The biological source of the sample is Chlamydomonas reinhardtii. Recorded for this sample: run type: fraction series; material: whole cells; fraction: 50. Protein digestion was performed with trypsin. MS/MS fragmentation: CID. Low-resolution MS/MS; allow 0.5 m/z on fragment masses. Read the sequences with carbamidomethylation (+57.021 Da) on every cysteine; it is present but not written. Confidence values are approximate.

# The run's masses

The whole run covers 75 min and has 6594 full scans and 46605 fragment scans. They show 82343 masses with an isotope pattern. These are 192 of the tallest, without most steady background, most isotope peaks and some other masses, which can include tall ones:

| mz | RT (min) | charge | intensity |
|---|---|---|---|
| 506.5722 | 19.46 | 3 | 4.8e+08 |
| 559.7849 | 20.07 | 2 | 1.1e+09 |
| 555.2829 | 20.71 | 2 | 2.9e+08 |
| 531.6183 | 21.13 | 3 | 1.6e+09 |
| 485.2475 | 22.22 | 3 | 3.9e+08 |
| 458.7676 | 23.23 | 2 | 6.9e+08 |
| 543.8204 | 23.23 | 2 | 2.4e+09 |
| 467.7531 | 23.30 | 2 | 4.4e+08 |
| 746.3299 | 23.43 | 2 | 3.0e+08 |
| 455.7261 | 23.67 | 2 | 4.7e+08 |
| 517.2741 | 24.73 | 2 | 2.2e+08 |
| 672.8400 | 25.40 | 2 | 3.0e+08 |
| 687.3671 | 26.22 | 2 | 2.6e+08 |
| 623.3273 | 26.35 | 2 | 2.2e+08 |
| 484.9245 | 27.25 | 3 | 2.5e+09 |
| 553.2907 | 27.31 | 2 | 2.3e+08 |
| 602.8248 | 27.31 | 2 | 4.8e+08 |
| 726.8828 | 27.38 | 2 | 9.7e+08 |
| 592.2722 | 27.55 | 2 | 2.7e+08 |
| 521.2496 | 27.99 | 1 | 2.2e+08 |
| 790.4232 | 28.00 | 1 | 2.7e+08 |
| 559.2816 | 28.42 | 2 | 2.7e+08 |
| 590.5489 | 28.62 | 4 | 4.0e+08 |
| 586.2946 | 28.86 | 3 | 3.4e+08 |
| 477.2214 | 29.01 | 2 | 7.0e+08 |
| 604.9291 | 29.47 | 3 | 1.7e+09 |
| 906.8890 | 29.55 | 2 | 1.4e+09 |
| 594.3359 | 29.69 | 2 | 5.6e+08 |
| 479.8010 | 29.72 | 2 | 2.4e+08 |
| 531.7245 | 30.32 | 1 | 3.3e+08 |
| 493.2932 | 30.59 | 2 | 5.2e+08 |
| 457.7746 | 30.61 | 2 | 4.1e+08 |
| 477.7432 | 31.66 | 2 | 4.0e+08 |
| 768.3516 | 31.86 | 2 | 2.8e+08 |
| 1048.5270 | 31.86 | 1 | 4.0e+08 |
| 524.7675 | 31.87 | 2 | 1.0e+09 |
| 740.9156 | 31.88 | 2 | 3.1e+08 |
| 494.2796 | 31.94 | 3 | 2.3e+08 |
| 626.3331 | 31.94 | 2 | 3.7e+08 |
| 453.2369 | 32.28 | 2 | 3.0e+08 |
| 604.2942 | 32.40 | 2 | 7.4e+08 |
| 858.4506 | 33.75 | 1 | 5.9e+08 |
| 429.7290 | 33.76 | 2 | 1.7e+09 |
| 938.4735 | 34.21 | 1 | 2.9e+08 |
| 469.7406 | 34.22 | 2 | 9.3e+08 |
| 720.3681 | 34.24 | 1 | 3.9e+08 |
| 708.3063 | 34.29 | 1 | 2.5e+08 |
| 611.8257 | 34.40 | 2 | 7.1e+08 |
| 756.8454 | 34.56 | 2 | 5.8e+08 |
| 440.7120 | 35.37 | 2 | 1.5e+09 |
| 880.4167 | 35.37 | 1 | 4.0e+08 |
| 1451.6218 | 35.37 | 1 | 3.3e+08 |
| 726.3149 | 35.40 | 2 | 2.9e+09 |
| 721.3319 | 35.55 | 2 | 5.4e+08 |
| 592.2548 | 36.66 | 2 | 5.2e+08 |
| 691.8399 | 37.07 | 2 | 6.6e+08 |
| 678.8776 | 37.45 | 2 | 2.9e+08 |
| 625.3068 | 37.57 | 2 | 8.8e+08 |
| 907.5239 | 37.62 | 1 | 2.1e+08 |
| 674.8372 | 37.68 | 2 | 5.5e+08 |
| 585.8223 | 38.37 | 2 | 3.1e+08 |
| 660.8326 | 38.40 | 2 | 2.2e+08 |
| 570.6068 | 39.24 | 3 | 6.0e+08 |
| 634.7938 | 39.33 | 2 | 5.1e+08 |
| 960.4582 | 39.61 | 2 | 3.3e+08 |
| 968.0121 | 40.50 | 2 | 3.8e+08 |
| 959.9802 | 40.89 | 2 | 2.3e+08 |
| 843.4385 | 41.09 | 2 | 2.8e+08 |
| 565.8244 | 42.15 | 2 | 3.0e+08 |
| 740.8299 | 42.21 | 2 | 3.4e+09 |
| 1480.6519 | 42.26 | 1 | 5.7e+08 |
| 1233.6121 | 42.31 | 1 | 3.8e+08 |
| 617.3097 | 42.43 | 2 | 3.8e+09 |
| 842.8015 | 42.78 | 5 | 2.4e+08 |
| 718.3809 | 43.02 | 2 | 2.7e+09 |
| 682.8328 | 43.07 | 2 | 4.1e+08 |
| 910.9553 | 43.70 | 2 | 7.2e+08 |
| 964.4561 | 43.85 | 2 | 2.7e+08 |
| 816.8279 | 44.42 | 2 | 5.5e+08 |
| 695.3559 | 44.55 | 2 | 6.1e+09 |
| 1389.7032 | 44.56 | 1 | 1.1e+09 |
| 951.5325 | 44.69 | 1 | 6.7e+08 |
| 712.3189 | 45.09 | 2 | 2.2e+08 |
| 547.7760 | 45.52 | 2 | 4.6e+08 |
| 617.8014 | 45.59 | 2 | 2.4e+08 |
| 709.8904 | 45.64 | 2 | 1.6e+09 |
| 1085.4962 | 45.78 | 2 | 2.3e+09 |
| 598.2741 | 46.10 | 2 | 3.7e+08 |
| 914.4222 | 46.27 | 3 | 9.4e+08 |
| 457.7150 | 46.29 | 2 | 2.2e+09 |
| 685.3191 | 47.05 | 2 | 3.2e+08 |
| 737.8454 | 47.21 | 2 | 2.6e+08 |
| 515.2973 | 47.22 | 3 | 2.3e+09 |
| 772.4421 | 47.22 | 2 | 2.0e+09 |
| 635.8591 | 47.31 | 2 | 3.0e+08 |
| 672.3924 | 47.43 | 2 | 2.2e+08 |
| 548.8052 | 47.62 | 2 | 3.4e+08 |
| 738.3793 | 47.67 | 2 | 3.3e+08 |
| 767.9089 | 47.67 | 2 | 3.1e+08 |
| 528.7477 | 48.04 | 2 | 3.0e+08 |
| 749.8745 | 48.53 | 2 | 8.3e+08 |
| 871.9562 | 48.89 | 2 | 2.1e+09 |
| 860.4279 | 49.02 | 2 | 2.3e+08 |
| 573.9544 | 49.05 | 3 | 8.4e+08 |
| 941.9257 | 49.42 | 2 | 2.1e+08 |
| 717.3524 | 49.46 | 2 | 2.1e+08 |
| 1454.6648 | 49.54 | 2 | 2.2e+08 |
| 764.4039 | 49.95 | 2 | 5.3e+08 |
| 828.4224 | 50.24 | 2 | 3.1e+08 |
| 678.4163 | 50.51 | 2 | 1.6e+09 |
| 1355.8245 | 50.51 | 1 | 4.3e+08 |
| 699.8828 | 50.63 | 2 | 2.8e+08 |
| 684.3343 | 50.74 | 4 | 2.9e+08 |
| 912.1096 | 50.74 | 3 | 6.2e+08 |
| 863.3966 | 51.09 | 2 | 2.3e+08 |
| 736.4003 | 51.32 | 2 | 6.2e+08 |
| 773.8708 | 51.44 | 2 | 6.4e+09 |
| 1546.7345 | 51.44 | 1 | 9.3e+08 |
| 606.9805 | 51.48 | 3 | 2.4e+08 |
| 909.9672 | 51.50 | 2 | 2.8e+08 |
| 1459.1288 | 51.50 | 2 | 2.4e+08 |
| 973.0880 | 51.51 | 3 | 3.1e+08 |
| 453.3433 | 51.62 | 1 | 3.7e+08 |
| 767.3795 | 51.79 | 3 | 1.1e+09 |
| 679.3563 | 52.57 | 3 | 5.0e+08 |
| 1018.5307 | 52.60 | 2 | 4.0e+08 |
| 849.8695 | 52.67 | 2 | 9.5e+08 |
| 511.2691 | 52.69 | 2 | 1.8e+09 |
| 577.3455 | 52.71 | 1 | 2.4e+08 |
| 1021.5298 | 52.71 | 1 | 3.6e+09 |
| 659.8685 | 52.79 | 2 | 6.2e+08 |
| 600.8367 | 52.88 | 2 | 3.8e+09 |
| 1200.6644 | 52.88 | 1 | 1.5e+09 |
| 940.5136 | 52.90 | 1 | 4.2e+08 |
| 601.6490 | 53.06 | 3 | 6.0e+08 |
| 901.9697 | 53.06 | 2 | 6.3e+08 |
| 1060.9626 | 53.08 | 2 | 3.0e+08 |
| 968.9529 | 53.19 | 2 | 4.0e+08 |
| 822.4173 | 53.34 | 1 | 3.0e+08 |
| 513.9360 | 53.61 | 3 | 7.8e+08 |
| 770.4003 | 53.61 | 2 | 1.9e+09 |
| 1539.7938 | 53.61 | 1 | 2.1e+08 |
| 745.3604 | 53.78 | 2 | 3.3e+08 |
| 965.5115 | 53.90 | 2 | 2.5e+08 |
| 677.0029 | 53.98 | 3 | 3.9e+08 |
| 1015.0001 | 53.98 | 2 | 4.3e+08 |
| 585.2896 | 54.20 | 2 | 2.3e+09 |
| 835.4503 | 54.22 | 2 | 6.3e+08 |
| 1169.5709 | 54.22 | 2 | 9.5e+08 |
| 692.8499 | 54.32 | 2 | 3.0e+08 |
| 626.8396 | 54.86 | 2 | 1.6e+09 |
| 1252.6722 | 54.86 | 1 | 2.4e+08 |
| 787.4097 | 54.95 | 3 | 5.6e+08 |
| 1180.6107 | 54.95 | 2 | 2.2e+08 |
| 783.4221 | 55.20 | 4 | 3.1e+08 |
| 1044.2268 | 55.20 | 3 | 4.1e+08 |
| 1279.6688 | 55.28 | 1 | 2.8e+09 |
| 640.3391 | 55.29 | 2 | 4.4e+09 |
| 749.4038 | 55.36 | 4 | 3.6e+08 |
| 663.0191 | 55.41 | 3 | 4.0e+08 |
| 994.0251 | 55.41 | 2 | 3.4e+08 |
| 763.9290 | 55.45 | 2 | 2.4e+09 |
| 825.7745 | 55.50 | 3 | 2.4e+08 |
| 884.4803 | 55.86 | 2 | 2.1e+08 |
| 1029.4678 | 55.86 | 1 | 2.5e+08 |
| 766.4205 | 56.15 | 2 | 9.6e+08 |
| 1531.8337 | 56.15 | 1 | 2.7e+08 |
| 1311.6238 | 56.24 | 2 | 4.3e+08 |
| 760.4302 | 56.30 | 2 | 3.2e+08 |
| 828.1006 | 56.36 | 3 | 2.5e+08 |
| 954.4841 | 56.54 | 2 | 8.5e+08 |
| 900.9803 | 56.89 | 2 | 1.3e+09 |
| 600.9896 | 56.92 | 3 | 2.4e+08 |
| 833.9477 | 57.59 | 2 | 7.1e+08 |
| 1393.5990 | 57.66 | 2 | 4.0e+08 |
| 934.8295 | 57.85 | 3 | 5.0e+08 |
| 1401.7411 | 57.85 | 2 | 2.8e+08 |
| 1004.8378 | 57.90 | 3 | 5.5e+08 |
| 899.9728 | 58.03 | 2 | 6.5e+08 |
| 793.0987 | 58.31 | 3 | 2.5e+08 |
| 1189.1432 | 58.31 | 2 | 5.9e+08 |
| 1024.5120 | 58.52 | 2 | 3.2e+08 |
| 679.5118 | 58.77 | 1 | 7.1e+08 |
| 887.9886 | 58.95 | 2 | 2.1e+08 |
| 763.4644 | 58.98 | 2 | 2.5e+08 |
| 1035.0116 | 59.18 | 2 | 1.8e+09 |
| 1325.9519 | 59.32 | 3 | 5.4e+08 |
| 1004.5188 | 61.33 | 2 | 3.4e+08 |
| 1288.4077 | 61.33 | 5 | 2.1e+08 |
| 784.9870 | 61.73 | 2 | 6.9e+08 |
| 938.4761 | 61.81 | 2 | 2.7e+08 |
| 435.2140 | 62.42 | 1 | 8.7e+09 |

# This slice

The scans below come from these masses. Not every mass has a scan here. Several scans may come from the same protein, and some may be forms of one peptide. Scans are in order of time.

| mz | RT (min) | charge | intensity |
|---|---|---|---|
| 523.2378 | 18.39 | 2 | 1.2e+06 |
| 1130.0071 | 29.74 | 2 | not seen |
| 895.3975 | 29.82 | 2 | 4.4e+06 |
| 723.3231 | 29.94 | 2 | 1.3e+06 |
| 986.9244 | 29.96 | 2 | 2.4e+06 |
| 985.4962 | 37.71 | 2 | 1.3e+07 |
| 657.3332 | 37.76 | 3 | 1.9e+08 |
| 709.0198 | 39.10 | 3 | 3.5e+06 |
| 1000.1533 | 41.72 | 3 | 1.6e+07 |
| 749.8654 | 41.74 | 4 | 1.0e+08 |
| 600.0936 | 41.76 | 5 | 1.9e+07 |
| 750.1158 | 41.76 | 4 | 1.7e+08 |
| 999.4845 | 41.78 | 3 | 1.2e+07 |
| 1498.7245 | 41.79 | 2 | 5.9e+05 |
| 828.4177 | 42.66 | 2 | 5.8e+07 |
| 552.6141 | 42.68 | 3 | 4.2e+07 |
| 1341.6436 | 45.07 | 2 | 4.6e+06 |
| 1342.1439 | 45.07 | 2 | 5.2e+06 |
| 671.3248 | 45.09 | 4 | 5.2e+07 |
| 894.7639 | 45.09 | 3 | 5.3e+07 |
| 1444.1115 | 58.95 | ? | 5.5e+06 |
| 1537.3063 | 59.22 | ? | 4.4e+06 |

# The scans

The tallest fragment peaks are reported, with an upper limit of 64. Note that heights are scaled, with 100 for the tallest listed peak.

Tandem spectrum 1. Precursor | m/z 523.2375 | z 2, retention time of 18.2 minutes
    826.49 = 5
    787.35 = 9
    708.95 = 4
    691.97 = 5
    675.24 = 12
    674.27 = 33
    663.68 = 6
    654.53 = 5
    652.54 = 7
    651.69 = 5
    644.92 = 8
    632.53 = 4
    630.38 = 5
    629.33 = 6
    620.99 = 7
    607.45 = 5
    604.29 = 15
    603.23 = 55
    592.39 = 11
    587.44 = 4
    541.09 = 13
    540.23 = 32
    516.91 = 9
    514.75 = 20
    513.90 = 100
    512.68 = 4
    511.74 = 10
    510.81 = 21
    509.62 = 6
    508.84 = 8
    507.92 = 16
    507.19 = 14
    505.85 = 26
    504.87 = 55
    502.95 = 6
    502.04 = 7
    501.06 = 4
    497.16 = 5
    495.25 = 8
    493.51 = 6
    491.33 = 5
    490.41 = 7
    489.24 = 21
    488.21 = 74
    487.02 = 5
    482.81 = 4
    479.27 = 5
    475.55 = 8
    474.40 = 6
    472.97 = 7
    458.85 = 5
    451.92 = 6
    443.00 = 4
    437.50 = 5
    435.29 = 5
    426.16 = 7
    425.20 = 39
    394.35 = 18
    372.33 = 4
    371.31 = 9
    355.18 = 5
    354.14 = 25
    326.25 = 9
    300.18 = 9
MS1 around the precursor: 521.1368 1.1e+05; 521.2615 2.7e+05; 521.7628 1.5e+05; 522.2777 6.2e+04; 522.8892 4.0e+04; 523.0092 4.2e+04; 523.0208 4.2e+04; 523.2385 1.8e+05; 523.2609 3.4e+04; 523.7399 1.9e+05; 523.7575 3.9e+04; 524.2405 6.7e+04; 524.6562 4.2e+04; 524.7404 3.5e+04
Peak identities:
354.14 b3-H2O
355.18 b3-H2O iso1
394.35 y7++
425.20 b4-H2O
426.16 b4-H2O iso1
488.21 y4
489.24 y4 iso1
513.90 parent-H2O++
540.23 b5-H2O
541.09 b5-H2O iso1
603.23 y5
604.29 y5 iso1
674.27 y6
675.24 y6 iso1
787.35 y7
Candidate: EEIADPEDK (confidence 99%)

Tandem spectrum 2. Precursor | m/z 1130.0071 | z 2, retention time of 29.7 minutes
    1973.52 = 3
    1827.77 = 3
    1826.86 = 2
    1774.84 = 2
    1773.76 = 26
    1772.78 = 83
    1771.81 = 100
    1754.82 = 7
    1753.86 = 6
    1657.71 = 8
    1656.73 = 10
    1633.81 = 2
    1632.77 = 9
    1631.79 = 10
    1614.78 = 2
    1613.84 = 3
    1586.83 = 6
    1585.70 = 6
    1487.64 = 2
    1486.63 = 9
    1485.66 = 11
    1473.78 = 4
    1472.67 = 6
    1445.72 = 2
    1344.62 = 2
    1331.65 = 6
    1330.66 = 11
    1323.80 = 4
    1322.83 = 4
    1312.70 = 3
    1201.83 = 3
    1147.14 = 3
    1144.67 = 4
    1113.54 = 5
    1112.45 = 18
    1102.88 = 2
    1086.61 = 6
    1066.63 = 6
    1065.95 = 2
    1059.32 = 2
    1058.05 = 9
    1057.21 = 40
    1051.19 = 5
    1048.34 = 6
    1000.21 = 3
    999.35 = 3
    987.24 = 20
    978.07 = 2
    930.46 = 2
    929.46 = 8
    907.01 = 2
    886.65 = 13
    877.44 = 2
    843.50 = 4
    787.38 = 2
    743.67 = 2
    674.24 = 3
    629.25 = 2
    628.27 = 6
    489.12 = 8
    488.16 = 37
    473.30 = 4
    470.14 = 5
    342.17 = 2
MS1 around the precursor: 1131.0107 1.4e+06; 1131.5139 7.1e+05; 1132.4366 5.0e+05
Against scan 1, the neutral mass is about 1213.54 Da heavier. The peaks in common include scan 1's y4, y6 and y7.
Peak identities:
488.16 y4
489.12 y4 iso1
628.27 b6
629.25 b6 iso1
674.24 y6
787.38 y7
886.65 b15++
929.46 b8
930.46 b8 iso1
987.24 y16++
1051.19 y17++
1057.21 b18++
1312.70 y11-H2O
1330.66 y11
1331.65 y11 iso1
1445.72 y12
1472.67 b12
1473.78 b12 iso1
1585.70 b13
1586.83 b13 iso1
1613.84 y13-H2O
1631.79 y13
1632.77 y13 iso1
1656.73 b14
1657.71 b14 iso1
1753.86 b15-H2O
1754.82 b15-NH3
1771.81 b15
1772.78 b15 iso1
Candidate: ASKPEDWDEREEIADPEDK (confidence 99%)

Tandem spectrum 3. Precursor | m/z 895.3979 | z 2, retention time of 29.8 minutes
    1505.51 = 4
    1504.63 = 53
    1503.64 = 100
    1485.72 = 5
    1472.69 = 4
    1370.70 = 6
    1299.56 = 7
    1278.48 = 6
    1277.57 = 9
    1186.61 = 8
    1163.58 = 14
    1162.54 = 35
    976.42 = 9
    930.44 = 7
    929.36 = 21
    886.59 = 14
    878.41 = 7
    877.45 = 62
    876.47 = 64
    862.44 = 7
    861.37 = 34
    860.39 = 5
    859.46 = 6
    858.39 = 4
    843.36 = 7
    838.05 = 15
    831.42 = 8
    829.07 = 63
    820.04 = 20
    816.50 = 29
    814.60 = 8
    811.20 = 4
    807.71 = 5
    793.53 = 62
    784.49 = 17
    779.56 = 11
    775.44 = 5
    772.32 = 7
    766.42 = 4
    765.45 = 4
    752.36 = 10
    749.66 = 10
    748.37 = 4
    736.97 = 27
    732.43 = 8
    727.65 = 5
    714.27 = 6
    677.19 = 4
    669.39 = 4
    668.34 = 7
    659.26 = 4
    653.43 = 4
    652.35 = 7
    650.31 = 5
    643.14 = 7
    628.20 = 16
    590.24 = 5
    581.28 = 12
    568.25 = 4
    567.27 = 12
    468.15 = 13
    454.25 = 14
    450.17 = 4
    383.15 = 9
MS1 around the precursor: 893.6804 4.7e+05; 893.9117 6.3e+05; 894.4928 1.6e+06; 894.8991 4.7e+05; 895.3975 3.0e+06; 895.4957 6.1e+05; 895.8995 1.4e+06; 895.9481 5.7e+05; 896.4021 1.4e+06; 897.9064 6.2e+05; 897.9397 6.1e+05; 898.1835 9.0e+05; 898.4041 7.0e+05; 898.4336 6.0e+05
Compared with scan 2, the neutral mass is about 469.22 Da lighter. Shared peaks include scan 2's b6, b8 and b12. Shifted by that mass, divided by the ion's charge: that scan's y11 to 861.37 (y7 here), y12 to 976.42 (y8 here), y13 to 1162.54 (y9 here), y16++ to 752.36 (y12++ here), y17++ to 816.50 (y13++ here).
Peak identities:
628.20 b6
714.27 y6-H2O
732.43 y6
736.97 b12++
752.36 y12++
784.49 b13-H2O++
793.53 b13++
816.50 y13++
820.04 b14-H2O++
829.07 b14++
843.36 y7-H2O
861.37 y7
862.44 y7 iso1
886.59 parent-H2O++
929.36 b8
930.44 b8 iso1
976.42 y8
1162.54 y9
1163.58 y9 iso1
1186.61 a10
1277.57 y10
1278.48 y10 iso1
1472.69 b12
1485.72 y12-H2O
1503.64 y12
1504.63 y12 iso1
Candidate: ASKPEDWDEREEIAD (confidence 99%)

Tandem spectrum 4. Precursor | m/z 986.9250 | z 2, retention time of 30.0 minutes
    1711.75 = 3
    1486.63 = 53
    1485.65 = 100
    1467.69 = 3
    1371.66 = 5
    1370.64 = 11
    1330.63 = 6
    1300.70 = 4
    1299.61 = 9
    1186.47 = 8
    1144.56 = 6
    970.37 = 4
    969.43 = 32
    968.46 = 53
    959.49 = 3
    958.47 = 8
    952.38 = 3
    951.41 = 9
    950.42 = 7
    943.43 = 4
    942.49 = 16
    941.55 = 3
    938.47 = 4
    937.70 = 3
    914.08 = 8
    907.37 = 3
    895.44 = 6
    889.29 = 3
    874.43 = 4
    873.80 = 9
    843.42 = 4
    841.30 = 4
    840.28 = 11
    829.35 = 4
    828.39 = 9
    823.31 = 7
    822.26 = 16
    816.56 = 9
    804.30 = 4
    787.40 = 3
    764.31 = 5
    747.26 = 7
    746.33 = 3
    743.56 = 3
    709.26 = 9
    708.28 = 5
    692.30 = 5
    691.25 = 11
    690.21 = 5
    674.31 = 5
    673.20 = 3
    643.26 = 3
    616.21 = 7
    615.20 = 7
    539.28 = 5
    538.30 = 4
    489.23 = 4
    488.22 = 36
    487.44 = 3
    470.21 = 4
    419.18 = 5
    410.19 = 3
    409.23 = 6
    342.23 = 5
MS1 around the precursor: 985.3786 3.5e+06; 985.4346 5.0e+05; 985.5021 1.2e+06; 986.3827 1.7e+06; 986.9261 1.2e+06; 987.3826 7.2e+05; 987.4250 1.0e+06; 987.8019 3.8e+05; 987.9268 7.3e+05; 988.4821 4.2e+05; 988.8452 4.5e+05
Compared with scan 2, this peptide measures about 286.16 Da lighter. The peaks in common include scan 2's y4, y6, y7 and y11. Moved by the same mass: that scan's b6 to 342.23 (b3 here), b8 to 643.26 (b5 here), b12 to 1186.47 (b9 here), b13 to 1299.61 (b10 here), b14 to 1370.64 (b11 here).
Peak identities:
342.23 b3
470.21 y4-H2O
488.22 y4
489.23 y4 iso1
615.20 a5
643.26 b5
674.31 y6
787.40 y7
816.56 y13++
873.80 y14++
914.08 b15++
938.47 y15++
1186.47 b9
1299.61 b10
1300.70 b10 iso1
1330.63 y11
1370.64 b11
1371.66 b11 iso1
1467.69 b12-H2O
1485.65 b12
1486.63 b12 iso1
1711.75 b14
Candidate: PEDWDEREEIADPEDK (confidence 99%)

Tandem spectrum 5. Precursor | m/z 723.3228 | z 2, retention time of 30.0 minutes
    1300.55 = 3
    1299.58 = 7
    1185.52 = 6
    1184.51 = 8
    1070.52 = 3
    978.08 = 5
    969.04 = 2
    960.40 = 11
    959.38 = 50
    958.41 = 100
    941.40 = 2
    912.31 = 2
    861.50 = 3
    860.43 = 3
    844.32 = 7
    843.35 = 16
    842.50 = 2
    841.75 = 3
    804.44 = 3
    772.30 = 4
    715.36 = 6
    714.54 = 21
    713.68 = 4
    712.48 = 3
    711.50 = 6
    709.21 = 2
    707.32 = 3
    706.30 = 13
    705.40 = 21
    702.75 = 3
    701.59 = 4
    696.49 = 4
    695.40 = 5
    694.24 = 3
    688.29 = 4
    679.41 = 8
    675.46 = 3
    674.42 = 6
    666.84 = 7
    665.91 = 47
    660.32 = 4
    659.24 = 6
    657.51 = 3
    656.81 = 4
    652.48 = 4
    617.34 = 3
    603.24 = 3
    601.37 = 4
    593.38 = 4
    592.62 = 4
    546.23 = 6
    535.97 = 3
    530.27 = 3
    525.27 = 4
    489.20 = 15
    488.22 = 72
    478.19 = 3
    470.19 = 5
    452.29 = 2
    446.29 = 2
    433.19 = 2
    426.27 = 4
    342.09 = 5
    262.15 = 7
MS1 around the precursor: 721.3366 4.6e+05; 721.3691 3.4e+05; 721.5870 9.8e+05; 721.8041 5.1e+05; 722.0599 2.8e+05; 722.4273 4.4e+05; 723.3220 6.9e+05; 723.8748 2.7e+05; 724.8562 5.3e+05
Compared with scan 1, the neutral mass is about 400.17 Da heavier. The peaks in common include that scan's y4, y5 and y6.
Peak identities:
262.15 y2
470.19 y4-H2O
488.22 y4
489.20 y4 iso1
530.27 b4
601.37 y10++
603.24 y5
659.24 b5
665.91 y11++
674.42 y6
714.54 parent-H2O++
772.30 b6
843.35 b7
844.32 b7 iso1
941.40 b8-NH3
958.41 b8
959.38 b8 iso1
1299.58 b11
1300.55 b11 iso1
Candidate: DEREEIADPEDK (confidence 99%)

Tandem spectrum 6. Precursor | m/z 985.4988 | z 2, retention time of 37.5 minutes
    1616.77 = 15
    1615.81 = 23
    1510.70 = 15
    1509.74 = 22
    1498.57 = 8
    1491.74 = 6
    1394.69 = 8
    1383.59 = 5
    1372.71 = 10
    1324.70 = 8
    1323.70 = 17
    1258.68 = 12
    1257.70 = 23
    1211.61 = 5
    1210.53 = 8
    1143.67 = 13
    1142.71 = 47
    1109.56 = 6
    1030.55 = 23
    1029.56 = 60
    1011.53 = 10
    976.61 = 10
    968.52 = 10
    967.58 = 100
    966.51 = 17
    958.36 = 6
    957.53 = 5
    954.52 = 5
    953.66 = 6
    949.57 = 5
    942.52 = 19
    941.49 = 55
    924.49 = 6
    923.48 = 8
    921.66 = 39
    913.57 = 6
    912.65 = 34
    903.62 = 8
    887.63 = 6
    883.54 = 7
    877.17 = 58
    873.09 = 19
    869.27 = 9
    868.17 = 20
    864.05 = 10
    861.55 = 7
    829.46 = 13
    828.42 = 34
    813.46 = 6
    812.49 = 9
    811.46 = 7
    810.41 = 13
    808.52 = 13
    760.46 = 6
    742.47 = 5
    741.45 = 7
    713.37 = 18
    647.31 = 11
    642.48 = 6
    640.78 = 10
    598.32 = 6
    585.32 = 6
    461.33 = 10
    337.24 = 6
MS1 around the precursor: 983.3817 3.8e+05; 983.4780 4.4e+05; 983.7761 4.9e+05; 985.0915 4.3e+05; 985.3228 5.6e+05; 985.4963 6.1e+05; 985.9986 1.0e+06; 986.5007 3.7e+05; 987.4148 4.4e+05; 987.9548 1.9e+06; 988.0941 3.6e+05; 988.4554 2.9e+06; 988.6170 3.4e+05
Peak identities:
337.24 b3-H2O
461.33 y4
598.32 b5
647.31 y6
713.37 b6
760.46 y7
808.52 y15++
810.41 b7-H2O
828.42 b7
829.46 b7 iso1
861.55 y8
864.05 y16-H2O++
873.09 y16++
877.17 b16++
912.65 b17++ or y17-H2O++
921.66 y17++
923.48 b8-H2O
941.49 b8
942.52 b8 iso1
976.61 parent-H2O++
1011.53 y10-H2O
1029.56 y10
1030.55 y10 iso1
1109.56 b10
1142.71 y11
1143.67 y11 iso1
1210.53 b11
1211.61 b11 iso1
1257.70 y12
1258.68 y12 iso1
1323.70 b12
1324.70 b12 iso1
1372.71 y13
1394.69 b13
1491.74 b14-H2O
1509.74 b14
1510.70 b14 iso1
1615.81 y15
1616.77 y15 iso1
Candidate: KPEGWDDIPATIADKDAK (confidence 99%)

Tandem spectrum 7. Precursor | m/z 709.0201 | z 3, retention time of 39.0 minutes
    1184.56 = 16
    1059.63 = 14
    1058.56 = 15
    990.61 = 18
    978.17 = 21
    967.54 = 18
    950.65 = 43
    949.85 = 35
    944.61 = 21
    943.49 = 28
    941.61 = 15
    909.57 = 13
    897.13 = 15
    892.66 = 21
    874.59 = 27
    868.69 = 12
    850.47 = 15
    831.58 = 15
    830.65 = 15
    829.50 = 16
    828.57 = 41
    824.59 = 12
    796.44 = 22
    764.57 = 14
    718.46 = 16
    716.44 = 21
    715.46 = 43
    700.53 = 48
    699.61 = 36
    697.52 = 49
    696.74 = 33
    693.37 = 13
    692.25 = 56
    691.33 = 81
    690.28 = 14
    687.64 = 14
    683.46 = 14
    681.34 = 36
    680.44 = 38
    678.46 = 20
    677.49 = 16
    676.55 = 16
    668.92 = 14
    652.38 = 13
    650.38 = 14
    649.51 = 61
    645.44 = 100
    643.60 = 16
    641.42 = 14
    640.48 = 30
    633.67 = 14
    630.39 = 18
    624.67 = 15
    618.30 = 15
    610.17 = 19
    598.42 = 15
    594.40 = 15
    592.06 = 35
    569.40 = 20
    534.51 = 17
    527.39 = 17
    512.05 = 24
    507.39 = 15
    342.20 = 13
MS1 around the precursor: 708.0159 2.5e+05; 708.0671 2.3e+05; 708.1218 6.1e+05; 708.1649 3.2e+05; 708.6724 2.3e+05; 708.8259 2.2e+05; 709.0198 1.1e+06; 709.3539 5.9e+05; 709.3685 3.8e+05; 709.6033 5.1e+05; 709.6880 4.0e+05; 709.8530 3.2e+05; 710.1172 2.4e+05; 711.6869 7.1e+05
Peak identities:
342.20 b3
534.51 b9++
592.06 b10++
598.42 b5
618.30 y6
640.48 b11-H2O++
649.51 b11++
678.46 b6-NH3
715.46 y7
716.44 y7 iso1
764.57 y14++
824.59 b7
828.57 y8
829.50 y8 iso1
892.66 y16++
897.13 b16++
943.49 y9
944.61 y9 iso1
949.85 y17++
1058.56 y10
Candidate: PEDKKPEGWDDIPATIADK (confidence 99%)

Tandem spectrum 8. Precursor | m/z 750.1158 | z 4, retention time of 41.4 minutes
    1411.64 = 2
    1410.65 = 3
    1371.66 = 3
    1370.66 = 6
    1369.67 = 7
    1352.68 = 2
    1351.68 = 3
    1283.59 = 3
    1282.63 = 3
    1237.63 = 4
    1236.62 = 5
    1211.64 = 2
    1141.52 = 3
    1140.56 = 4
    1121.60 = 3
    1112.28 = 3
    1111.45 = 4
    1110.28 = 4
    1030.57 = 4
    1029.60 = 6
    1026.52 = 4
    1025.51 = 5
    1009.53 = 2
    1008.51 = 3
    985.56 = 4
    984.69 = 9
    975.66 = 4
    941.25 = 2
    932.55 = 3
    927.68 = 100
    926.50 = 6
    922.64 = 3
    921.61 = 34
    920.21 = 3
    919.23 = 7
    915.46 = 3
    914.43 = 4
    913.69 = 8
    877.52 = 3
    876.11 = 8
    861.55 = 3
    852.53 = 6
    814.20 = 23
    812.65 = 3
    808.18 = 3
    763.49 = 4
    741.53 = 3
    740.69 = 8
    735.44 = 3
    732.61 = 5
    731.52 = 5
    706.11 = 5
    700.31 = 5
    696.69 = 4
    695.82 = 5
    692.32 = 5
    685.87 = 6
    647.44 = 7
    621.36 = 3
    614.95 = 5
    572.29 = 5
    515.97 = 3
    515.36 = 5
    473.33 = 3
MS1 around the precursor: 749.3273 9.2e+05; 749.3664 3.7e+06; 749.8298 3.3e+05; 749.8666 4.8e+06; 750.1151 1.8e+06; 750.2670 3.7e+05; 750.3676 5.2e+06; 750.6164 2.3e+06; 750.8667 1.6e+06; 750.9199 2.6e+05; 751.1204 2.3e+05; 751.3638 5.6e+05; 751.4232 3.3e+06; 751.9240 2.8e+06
Peak identities:
647.44 y6
740.69 b20-H2O+++ or b20-NH3+++
814.20 y22+++
913.69 y25+++
921.61 y17++
927.68 b16++
932.55 y9
984.69 b17++
1029.60 y10
1030.57 y10 iso1
1369.67 y25++
Candidate: EEIADPEDKKPEGWDDIPATIADKDAK isolated at M+1 (confidence 99%)

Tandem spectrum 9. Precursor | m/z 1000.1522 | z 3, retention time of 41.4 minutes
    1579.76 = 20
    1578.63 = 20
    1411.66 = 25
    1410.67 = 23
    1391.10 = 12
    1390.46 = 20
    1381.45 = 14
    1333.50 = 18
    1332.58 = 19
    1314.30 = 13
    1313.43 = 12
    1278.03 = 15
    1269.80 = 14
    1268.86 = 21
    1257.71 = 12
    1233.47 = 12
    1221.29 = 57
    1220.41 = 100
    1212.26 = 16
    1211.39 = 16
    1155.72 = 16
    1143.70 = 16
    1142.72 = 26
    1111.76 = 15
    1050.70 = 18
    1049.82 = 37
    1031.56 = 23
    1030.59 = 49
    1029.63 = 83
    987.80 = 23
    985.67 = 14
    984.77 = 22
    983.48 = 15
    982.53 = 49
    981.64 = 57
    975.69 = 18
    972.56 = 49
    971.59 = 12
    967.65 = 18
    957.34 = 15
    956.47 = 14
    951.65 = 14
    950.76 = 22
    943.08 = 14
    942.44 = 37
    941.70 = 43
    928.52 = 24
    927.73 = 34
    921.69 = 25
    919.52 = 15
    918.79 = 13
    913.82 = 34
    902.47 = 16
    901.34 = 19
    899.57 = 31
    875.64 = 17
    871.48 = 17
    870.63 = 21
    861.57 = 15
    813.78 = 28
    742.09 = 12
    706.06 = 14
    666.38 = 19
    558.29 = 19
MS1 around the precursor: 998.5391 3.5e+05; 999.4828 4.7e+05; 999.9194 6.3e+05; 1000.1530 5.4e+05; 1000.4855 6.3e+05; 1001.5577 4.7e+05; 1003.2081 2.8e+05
Peak identities:
558.29 b5
861.57 y8
870.63 b15++
899.57 b8
913.82 y25+++
921.69 y17++
975.69 b17-H2O++
984.77 b17++
1029.63 y10
1030.59 y10 iso1
1049.82 y19++
1142.72 y11
1143.70 y11 iso1
1155.72 b10
1211.39 b22++ or y22-H2O++
1220.41 y22++
1257.71 y12
1268.86 b23++ or y23-H2O++
1278.03 y23++
1313.43 y24++
1332.58 b24++
1390.46 b25++
Candidate: EEIADPEDKKPEGWDDIPATIADKDAK isolated at M+2 (confidence 99%)

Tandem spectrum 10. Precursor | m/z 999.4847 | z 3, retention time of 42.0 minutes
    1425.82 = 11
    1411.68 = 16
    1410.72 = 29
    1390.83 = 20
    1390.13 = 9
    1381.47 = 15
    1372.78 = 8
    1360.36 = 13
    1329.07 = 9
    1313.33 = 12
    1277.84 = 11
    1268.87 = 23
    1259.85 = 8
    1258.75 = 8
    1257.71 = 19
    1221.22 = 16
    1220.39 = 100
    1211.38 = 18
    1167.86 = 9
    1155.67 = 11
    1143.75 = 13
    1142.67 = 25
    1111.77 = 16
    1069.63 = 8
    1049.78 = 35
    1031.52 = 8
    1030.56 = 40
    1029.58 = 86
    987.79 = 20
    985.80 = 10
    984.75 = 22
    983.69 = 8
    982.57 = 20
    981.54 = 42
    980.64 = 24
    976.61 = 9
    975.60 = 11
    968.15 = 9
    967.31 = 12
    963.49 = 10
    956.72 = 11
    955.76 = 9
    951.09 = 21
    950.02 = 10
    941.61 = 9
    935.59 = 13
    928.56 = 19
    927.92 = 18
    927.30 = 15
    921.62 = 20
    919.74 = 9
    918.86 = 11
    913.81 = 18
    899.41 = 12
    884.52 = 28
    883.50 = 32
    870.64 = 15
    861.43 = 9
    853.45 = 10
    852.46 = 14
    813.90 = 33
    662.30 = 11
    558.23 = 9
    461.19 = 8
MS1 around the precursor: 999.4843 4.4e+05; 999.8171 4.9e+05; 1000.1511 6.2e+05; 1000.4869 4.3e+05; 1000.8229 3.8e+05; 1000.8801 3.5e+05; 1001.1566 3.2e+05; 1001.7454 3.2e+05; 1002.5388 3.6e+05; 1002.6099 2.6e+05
Compared with scan 6, the neutral mass is about 1026.45 Da heavier. Recurring here: that scan's y4, y8, y10, y11, y12, y13 and y17++. Moved by the same mass, divided by the ion's charge: scan 6's b16++ to 1390.13 (b25++ here).
Peak identities:
461.19 y4
558.23 b5
813.90 y22+++
861.43 y8
870.64 b15++
899.41 b8
913.81 y25+++
921.62 y17++
927.92 b16++
956.72 y26+++
975.60 b17-H2O++
984.75 b17++
1029.58 y10
1030.56 y10 iso1
1049.78 y19++
1142.67 y11
1143.75 y11 iso1
1155.67 b10
1211.38 b22++ or y22-H2O++
1220.39 y22++
1257.71 y12
1258.75 y12 iso1
1259.85 b23-H2O++
1268.87 b23++ or y23-H2O++
1277.84 y23++
1313.33 y24++
1372.78 y13
1390.13 b25++
Candidate: EEIADPEDKKPEGWDDIPATIADKDAK (confidence 99%)

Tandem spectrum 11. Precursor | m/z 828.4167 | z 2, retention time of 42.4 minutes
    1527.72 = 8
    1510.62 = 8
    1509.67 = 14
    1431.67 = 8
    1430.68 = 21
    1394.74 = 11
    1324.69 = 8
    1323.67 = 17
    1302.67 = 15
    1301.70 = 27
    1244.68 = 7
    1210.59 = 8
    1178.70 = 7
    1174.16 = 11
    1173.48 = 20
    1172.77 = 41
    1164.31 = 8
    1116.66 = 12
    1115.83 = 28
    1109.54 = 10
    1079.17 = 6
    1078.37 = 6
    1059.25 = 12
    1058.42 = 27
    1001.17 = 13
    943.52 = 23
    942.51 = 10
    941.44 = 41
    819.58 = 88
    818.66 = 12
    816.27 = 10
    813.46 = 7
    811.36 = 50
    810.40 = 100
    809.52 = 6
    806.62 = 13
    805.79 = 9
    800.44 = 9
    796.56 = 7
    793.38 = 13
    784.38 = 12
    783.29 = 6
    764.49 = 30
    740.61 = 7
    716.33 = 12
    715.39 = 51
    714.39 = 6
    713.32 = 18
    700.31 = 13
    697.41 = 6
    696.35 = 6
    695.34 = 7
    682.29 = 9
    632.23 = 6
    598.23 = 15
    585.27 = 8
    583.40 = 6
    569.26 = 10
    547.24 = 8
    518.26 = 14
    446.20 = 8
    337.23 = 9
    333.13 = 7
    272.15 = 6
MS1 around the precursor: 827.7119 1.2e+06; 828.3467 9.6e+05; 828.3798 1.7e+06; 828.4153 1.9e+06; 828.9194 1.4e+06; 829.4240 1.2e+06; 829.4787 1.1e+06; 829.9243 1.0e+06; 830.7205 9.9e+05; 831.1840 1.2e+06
Relative to scan 6, the neutral mass is about 314.16 Da lighter. Recurring here: scan 6's b5, b6, b8, b10, b11, b12, b13 and b14. Shifted by that mass: that scan's y6 to 333.13 (y3 here), y7 to 446.20 (y4 here), y8 to 547.24 (y5 here), y10 to 715.39 (y7 here), y12 to 943.52 (y9 here).
Peak identities:
333.13 y3
337.23 b3-H2O
446.20 y4
547.24 y5
598.23 b5
695.34 b6-H2O
697.41 y7-H2O
713.32 b6
714.39 b6 iso1
715.39 y7
716.33 y7 iso1
764.49 y14++
810.40 b7-H2O
811.36 b7-H2O iso1
819.58 parent-H2O++
941.44 b8
942.51 b8 iso1
943.52 y9
1058.42 y10
1059.25 y10 iso1
1109.54 b10
1210.59 b11
1244.68 y11
1301.70 y12
1302.67 y12 iso1
1323.67 b12
1324.69 b12 iso1
1394.74 b13
1430.68 y13
1431.67 y13 iso1
1509.67 b14
1510.62 b14 iso1
1527.72 y14
Candidate: KPEGWDDIPATIADK (confidence 98%)

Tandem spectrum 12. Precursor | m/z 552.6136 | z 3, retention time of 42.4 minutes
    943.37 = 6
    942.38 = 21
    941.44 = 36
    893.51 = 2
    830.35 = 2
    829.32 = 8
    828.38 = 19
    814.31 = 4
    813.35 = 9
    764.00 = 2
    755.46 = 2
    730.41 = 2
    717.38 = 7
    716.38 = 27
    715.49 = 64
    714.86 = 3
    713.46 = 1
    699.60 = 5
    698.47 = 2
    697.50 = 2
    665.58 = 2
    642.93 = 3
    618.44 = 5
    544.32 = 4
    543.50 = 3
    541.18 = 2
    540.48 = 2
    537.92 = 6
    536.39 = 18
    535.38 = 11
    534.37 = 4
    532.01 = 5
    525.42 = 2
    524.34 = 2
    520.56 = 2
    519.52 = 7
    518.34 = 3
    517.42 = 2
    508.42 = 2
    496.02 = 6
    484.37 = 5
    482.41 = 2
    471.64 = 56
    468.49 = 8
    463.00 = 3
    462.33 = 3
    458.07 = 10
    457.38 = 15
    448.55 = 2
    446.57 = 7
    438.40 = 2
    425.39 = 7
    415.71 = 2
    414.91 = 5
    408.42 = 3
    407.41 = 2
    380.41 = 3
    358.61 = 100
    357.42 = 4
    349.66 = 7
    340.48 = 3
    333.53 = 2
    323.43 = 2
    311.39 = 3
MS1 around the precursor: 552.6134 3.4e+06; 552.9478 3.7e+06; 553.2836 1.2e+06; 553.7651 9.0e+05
Peak identities:
358.61 y7++
471.64 b8++
618.44 y6
715.49 y7
716.38 y7 iso1
828.38 b7 or y8
941.44 b8
942.38 b8 iso1
Candidate: KPEGWDDIPATIADK (confidence 99%)

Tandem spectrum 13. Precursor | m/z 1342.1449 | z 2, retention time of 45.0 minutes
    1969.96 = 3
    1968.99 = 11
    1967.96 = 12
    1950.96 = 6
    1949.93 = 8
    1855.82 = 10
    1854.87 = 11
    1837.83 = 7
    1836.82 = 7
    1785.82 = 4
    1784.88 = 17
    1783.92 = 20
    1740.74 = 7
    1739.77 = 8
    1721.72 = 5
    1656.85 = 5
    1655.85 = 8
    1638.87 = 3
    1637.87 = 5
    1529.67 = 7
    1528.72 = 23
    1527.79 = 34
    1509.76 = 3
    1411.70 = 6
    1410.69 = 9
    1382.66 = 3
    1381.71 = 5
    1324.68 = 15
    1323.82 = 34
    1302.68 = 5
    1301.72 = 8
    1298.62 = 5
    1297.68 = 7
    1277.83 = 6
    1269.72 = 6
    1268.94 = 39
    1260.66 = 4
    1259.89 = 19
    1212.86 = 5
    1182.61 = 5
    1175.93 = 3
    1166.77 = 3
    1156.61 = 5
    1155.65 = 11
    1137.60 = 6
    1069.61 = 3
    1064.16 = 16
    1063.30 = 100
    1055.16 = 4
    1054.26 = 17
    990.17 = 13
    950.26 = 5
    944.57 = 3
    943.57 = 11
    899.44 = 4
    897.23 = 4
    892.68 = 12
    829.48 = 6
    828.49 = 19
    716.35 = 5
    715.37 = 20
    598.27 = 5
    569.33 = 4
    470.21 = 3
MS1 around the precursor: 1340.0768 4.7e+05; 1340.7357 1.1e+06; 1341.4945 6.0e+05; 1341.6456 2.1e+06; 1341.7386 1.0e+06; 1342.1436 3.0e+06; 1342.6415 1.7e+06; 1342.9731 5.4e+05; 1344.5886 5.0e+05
Peak identities:
715.37 y7
716.35 y7 iso1
828.49 y8
829.48 y8 iso1
892.68 y16++
899.44 b8
943.57 y9
944.57 y9 iso1
950.26 y17++
1054.26 y19-H2O++
1063.30 y19++
1137.60 b10-H2O
1155.65 b10
1156.61 b10 iso1
1212.86 y22++
1268.94 b23++
1301.72 y12
1302.68 y12 iso1
1381.71 b12
1382.66 b12 iso1
1410.69 a13
1509.76 y14-H2O
1527.79 y14
1528.72 y14 iso1
1637.87 y15-H2O
1655.85 y15
1656.85 y15 iso1
1721.72 b15-H2O
1739.77 b15
1740.74 b15 iso1
1783.92 y16
1784.88 y16 iso1
1836.82 b16-H2O
1854.87 b16
1855.82 b16 iso1
1949.93 b17-H2O
1967.96 b17
1968.99 b17 iso1
Candidate: EEIADPEDKKPEGWDDIPATIADK isolated at M+1 (confidence 99%)

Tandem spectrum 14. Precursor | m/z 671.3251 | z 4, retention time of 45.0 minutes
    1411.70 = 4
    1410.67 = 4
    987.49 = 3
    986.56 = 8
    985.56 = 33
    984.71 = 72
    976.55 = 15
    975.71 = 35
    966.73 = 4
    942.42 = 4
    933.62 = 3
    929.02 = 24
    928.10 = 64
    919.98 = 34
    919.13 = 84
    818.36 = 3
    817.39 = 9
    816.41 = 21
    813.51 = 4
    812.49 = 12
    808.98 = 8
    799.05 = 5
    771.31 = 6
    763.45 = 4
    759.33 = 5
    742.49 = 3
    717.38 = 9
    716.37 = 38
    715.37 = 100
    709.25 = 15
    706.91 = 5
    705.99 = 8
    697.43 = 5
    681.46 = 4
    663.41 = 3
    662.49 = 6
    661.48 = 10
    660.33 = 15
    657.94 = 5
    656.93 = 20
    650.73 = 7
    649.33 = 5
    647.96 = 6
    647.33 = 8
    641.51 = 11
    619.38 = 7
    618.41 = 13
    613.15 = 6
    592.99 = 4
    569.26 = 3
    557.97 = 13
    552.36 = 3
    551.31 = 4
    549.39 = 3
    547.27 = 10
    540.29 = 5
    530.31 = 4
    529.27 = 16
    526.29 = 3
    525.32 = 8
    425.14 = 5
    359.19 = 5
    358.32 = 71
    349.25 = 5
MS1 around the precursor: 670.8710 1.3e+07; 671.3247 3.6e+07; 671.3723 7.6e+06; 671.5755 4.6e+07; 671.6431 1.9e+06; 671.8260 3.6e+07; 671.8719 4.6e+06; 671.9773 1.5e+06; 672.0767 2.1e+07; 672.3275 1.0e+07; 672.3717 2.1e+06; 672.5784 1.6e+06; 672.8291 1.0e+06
Compared with scan 10, this peptide measures about 314.16 Da lighter. The peaks in common include scan 10's b5, b16++ and b17++. Shifted by that mass, divided by the ion's charge: scan 10's y8 to 547.27 (y5 here), y10 to 715.37 (y7 here), y22+++ to 709.25 (y19+++ here).
Peak identities:
358.32 y7++
425.14 b4-H2O
529.27 y5-H2O
530.31 y5-H2O iso1
540.29 b5-H2O
547.27 y5
557.97 b5
618.41 y6
656.93 b17+++
697.43 y7-H2O
709.25 y19+++
715.37 y7
716.37 y7 iso1
919.13 b16-H2O++
928.10 b16++
975.71 b17-H2O++
984.71 b17++
Candidate: EEIADPEDKKPEGWDDIPATIADK (confidence 90%)

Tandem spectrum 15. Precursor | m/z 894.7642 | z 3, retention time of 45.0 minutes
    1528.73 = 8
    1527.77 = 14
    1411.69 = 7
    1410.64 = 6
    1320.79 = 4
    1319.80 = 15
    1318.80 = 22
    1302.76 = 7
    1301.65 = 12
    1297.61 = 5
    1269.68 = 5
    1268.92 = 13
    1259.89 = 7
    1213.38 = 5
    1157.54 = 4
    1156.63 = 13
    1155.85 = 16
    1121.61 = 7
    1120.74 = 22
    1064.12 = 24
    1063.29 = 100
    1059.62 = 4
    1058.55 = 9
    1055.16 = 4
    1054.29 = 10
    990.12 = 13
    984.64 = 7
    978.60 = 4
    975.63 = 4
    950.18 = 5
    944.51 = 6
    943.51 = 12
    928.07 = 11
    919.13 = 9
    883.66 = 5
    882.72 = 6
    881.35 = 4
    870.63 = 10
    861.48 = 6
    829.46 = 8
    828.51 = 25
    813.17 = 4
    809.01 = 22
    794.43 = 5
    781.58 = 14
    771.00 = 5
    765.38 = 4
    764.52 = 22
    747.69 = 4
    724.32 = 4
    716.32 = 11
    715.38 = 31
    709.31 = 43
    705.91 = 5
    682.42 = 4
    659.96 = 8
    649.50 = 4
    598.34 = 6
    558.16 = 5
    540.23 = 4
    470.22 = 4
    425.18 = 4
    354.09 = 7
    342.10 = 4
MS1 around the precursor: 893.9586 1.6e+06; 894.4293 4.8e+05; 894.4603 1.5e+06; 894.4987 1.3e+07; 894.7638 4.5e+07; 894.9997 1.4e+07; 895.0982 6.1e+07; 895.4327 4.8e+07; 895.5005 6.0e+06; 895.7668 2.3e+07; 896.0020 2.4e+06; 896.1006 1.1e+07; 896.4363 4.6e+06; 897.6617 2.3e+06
Same neutral mass as scan 14, at another charge and at about the same time. The peaks in common include scan 14's b5, b16++, b17++, y7 and y19+++.
Peak identities:
354.09 b3-H2O
425.18 b4-H2O
540.23 b5-H2O
558.16 b5
682.42 b12-H2O++
709.31 y19+++
715.38 y7
716.32 y7 iso1
764.52 y14++
809.01 y22+++
828.51 y8
829.46 y8 iso1
861.48 b15-H2O++
870.63 b15++
881.35 b8-H2O
919.13 b16-H2O++
928.07 b16++
943.51 y9
944.51 y9 iso1
950.18 y17++
975.63 b17-H2O++
984.64 b17++
1058.55 y10
1063.29 y19++
1120.74 y20++
1155.85 y21++
1268.92 b23++ or y23-NH3++
1301.65 y12
1302.76 y12 iso1
1527.77 y14
1528.73 y14 iso1
Candidate: EEIADPEDKKPEGWDDIPATIADK (confidence 90%)

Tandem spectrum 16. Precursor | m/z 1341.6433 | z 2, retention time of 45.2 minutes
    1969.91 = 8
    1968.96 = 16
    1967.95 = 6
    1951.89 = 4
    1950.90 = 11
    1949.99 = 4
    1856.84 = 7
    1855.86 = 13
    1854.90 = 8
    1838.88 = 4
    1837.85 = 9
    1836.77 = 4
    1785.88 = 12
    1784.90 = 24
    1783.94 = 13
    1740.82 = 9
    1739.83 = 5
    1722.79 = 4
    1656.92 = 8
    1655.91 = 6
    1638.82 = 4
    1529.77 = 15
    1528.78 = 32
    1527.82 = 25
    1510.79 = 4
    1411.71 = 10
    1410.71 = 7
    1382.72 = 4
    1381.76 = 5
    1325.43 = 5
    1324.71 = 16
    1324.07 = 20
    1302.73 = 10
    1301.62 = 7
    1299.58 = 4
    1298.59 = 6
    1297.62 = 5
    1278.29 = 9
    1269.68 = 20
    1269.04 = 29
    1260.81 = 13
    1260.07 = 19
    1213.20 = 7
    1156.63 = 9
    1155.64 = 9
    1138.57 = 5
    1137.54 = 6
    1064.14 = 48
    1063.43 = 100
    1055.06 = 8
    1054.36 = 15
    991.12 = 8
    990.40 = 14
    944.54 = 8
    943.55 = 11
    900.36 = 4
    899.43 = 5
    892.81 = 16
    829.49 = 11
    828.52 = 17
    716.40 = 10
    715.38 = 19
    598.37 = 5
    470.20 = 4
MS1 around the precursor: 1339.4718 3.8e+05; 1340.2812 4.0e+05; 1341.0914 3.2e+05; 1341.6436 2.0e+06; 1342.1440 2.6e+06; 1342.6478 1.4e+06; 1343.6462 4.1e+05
Same neutral mass as scan 15, in a different charge state and at about the same time. Recurring here: that scan's y7, y8, y9, y12, y14 and y19++.
Peak identities:
715.38 y7
716.40 y7 iso1
828.52 y8
829.49 y8 iso1
892.81 y16++
899.43 b8
943.55 y9
944.54 y9 iso1
1063.43 y19++
1137.54 b10-H2O
1155.64 b10
1301.62 y12
1381.76 b12
1382.72 b12 iso1
1410.71 a13
1510.79 y14-NH3
1527.82 y14
1638.82 y15-NH3
1655.91 y15
1722.79 b15-NH3
1739.83 b15
1783.94 y16
1836.77 b16-H2O
1837.85 b16-NH3
1838.88 b16-NH3 iso1
1854.90 b16
1949.99 b17-H2O
1950.90 b17-NH3
1951.89 b17-NH3 iso1
1967.95 b17
Candidate: EEIADPEDKKPEGWDDIPATIADK (confidence 90%)

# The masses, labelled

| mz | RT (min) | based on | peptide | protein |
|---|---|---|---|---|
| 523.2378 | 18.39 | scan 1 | EEIADPEDK | Calreticulin (Q9STD3) |
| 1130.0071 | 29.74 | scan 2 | ASKPEDWDEREEIADPEDK | Calreticulin (Q9STD3) |
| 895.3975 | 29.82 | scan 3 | ASKPEDWDEREEIAD | Calreticulin (Q9STD3) |
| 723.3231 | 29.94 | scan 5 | DEREEIADPEDK | Calreticulin (Q9STD3) |
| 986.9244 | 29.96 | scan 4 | PEDWDEREEIADPEDK | Calreticulin (Q9STD3) |
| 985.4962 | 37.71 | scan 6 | KPEGWDDIPATIADKDAK | Calreticulin (Q9STD3) |
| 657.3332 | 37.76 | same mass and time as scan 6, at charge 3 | KPEGWDDIPATIADKDAK | Calreticulin (Q9STD3) |
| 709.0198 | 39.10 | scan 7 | PEDKKPEGWDDIPATIADK | Calreticulin (Q9STD3) |
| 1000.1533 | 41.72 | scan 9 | EEIADPEDKKPEGWDDIPATIADKDAK isolated at M+2 | Calreticulin (Q9STD3) |
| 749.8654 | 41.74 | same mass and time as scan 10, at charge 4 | EEIADPEDKKPEGWDDIPATIADKDAK | Calreticulin (Q9STD3) |
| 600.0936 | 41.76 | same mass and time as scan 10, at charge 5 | EEIADPEDKKPEGWDDIPATIADKDAK | Calreticulin (Q9STD3) |
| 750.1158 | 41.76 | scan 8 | EEIADPEDKKPEGWDDIPATIADKDAK isolated at M+1 | Calreticulin (Q9STD3) |
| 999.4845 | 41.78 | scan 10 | EEIADPEDKKPEGWDDIPATIADKDAK | Calreticulin (Q9STD3) |
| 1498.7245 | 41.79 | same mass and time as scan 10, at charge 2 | EEIADPEDKKPEGWDDIPATIADKDAK | Calreticulin (Q9STD3) |
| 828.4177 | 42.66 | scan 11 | KPEGWDDIPATIADK | Calreticulin (Q9STD3) |
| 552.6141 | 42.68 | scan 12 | KPEGWDDIPATIADK | Calreticulin (Q9STD3) |
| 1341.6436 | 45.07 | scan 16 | EEIADPEDKKPEGWDDIPATIADK | Calreticulin (Q9STD3) |
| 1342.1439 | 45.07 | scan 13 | EEIADPEDKKPEGWDDIPATIADK isolated at M+1 | Calreticulin (Q9STD3) |
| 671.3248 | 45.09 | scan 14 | EEIADPEDKKPEGWDDIPATIADK | Calreticulin (Q9STD3) |
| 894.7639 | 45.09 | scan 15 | EEIADPEDKKPEGWDDIPATIADK | Calreticulin (Q9STD3) |
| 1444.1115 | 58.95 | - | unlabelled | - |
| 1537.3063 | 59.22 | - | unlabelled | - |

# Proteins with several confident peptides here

- Scans 1, 2, 3, 4, 5, 6, 7, 8, 9, 10, 11, 12, 13, 14, 15 and 16: 10 peptides of Calreticulin (Q9STD3). These scans cover residues 216-252 of its 420 residues.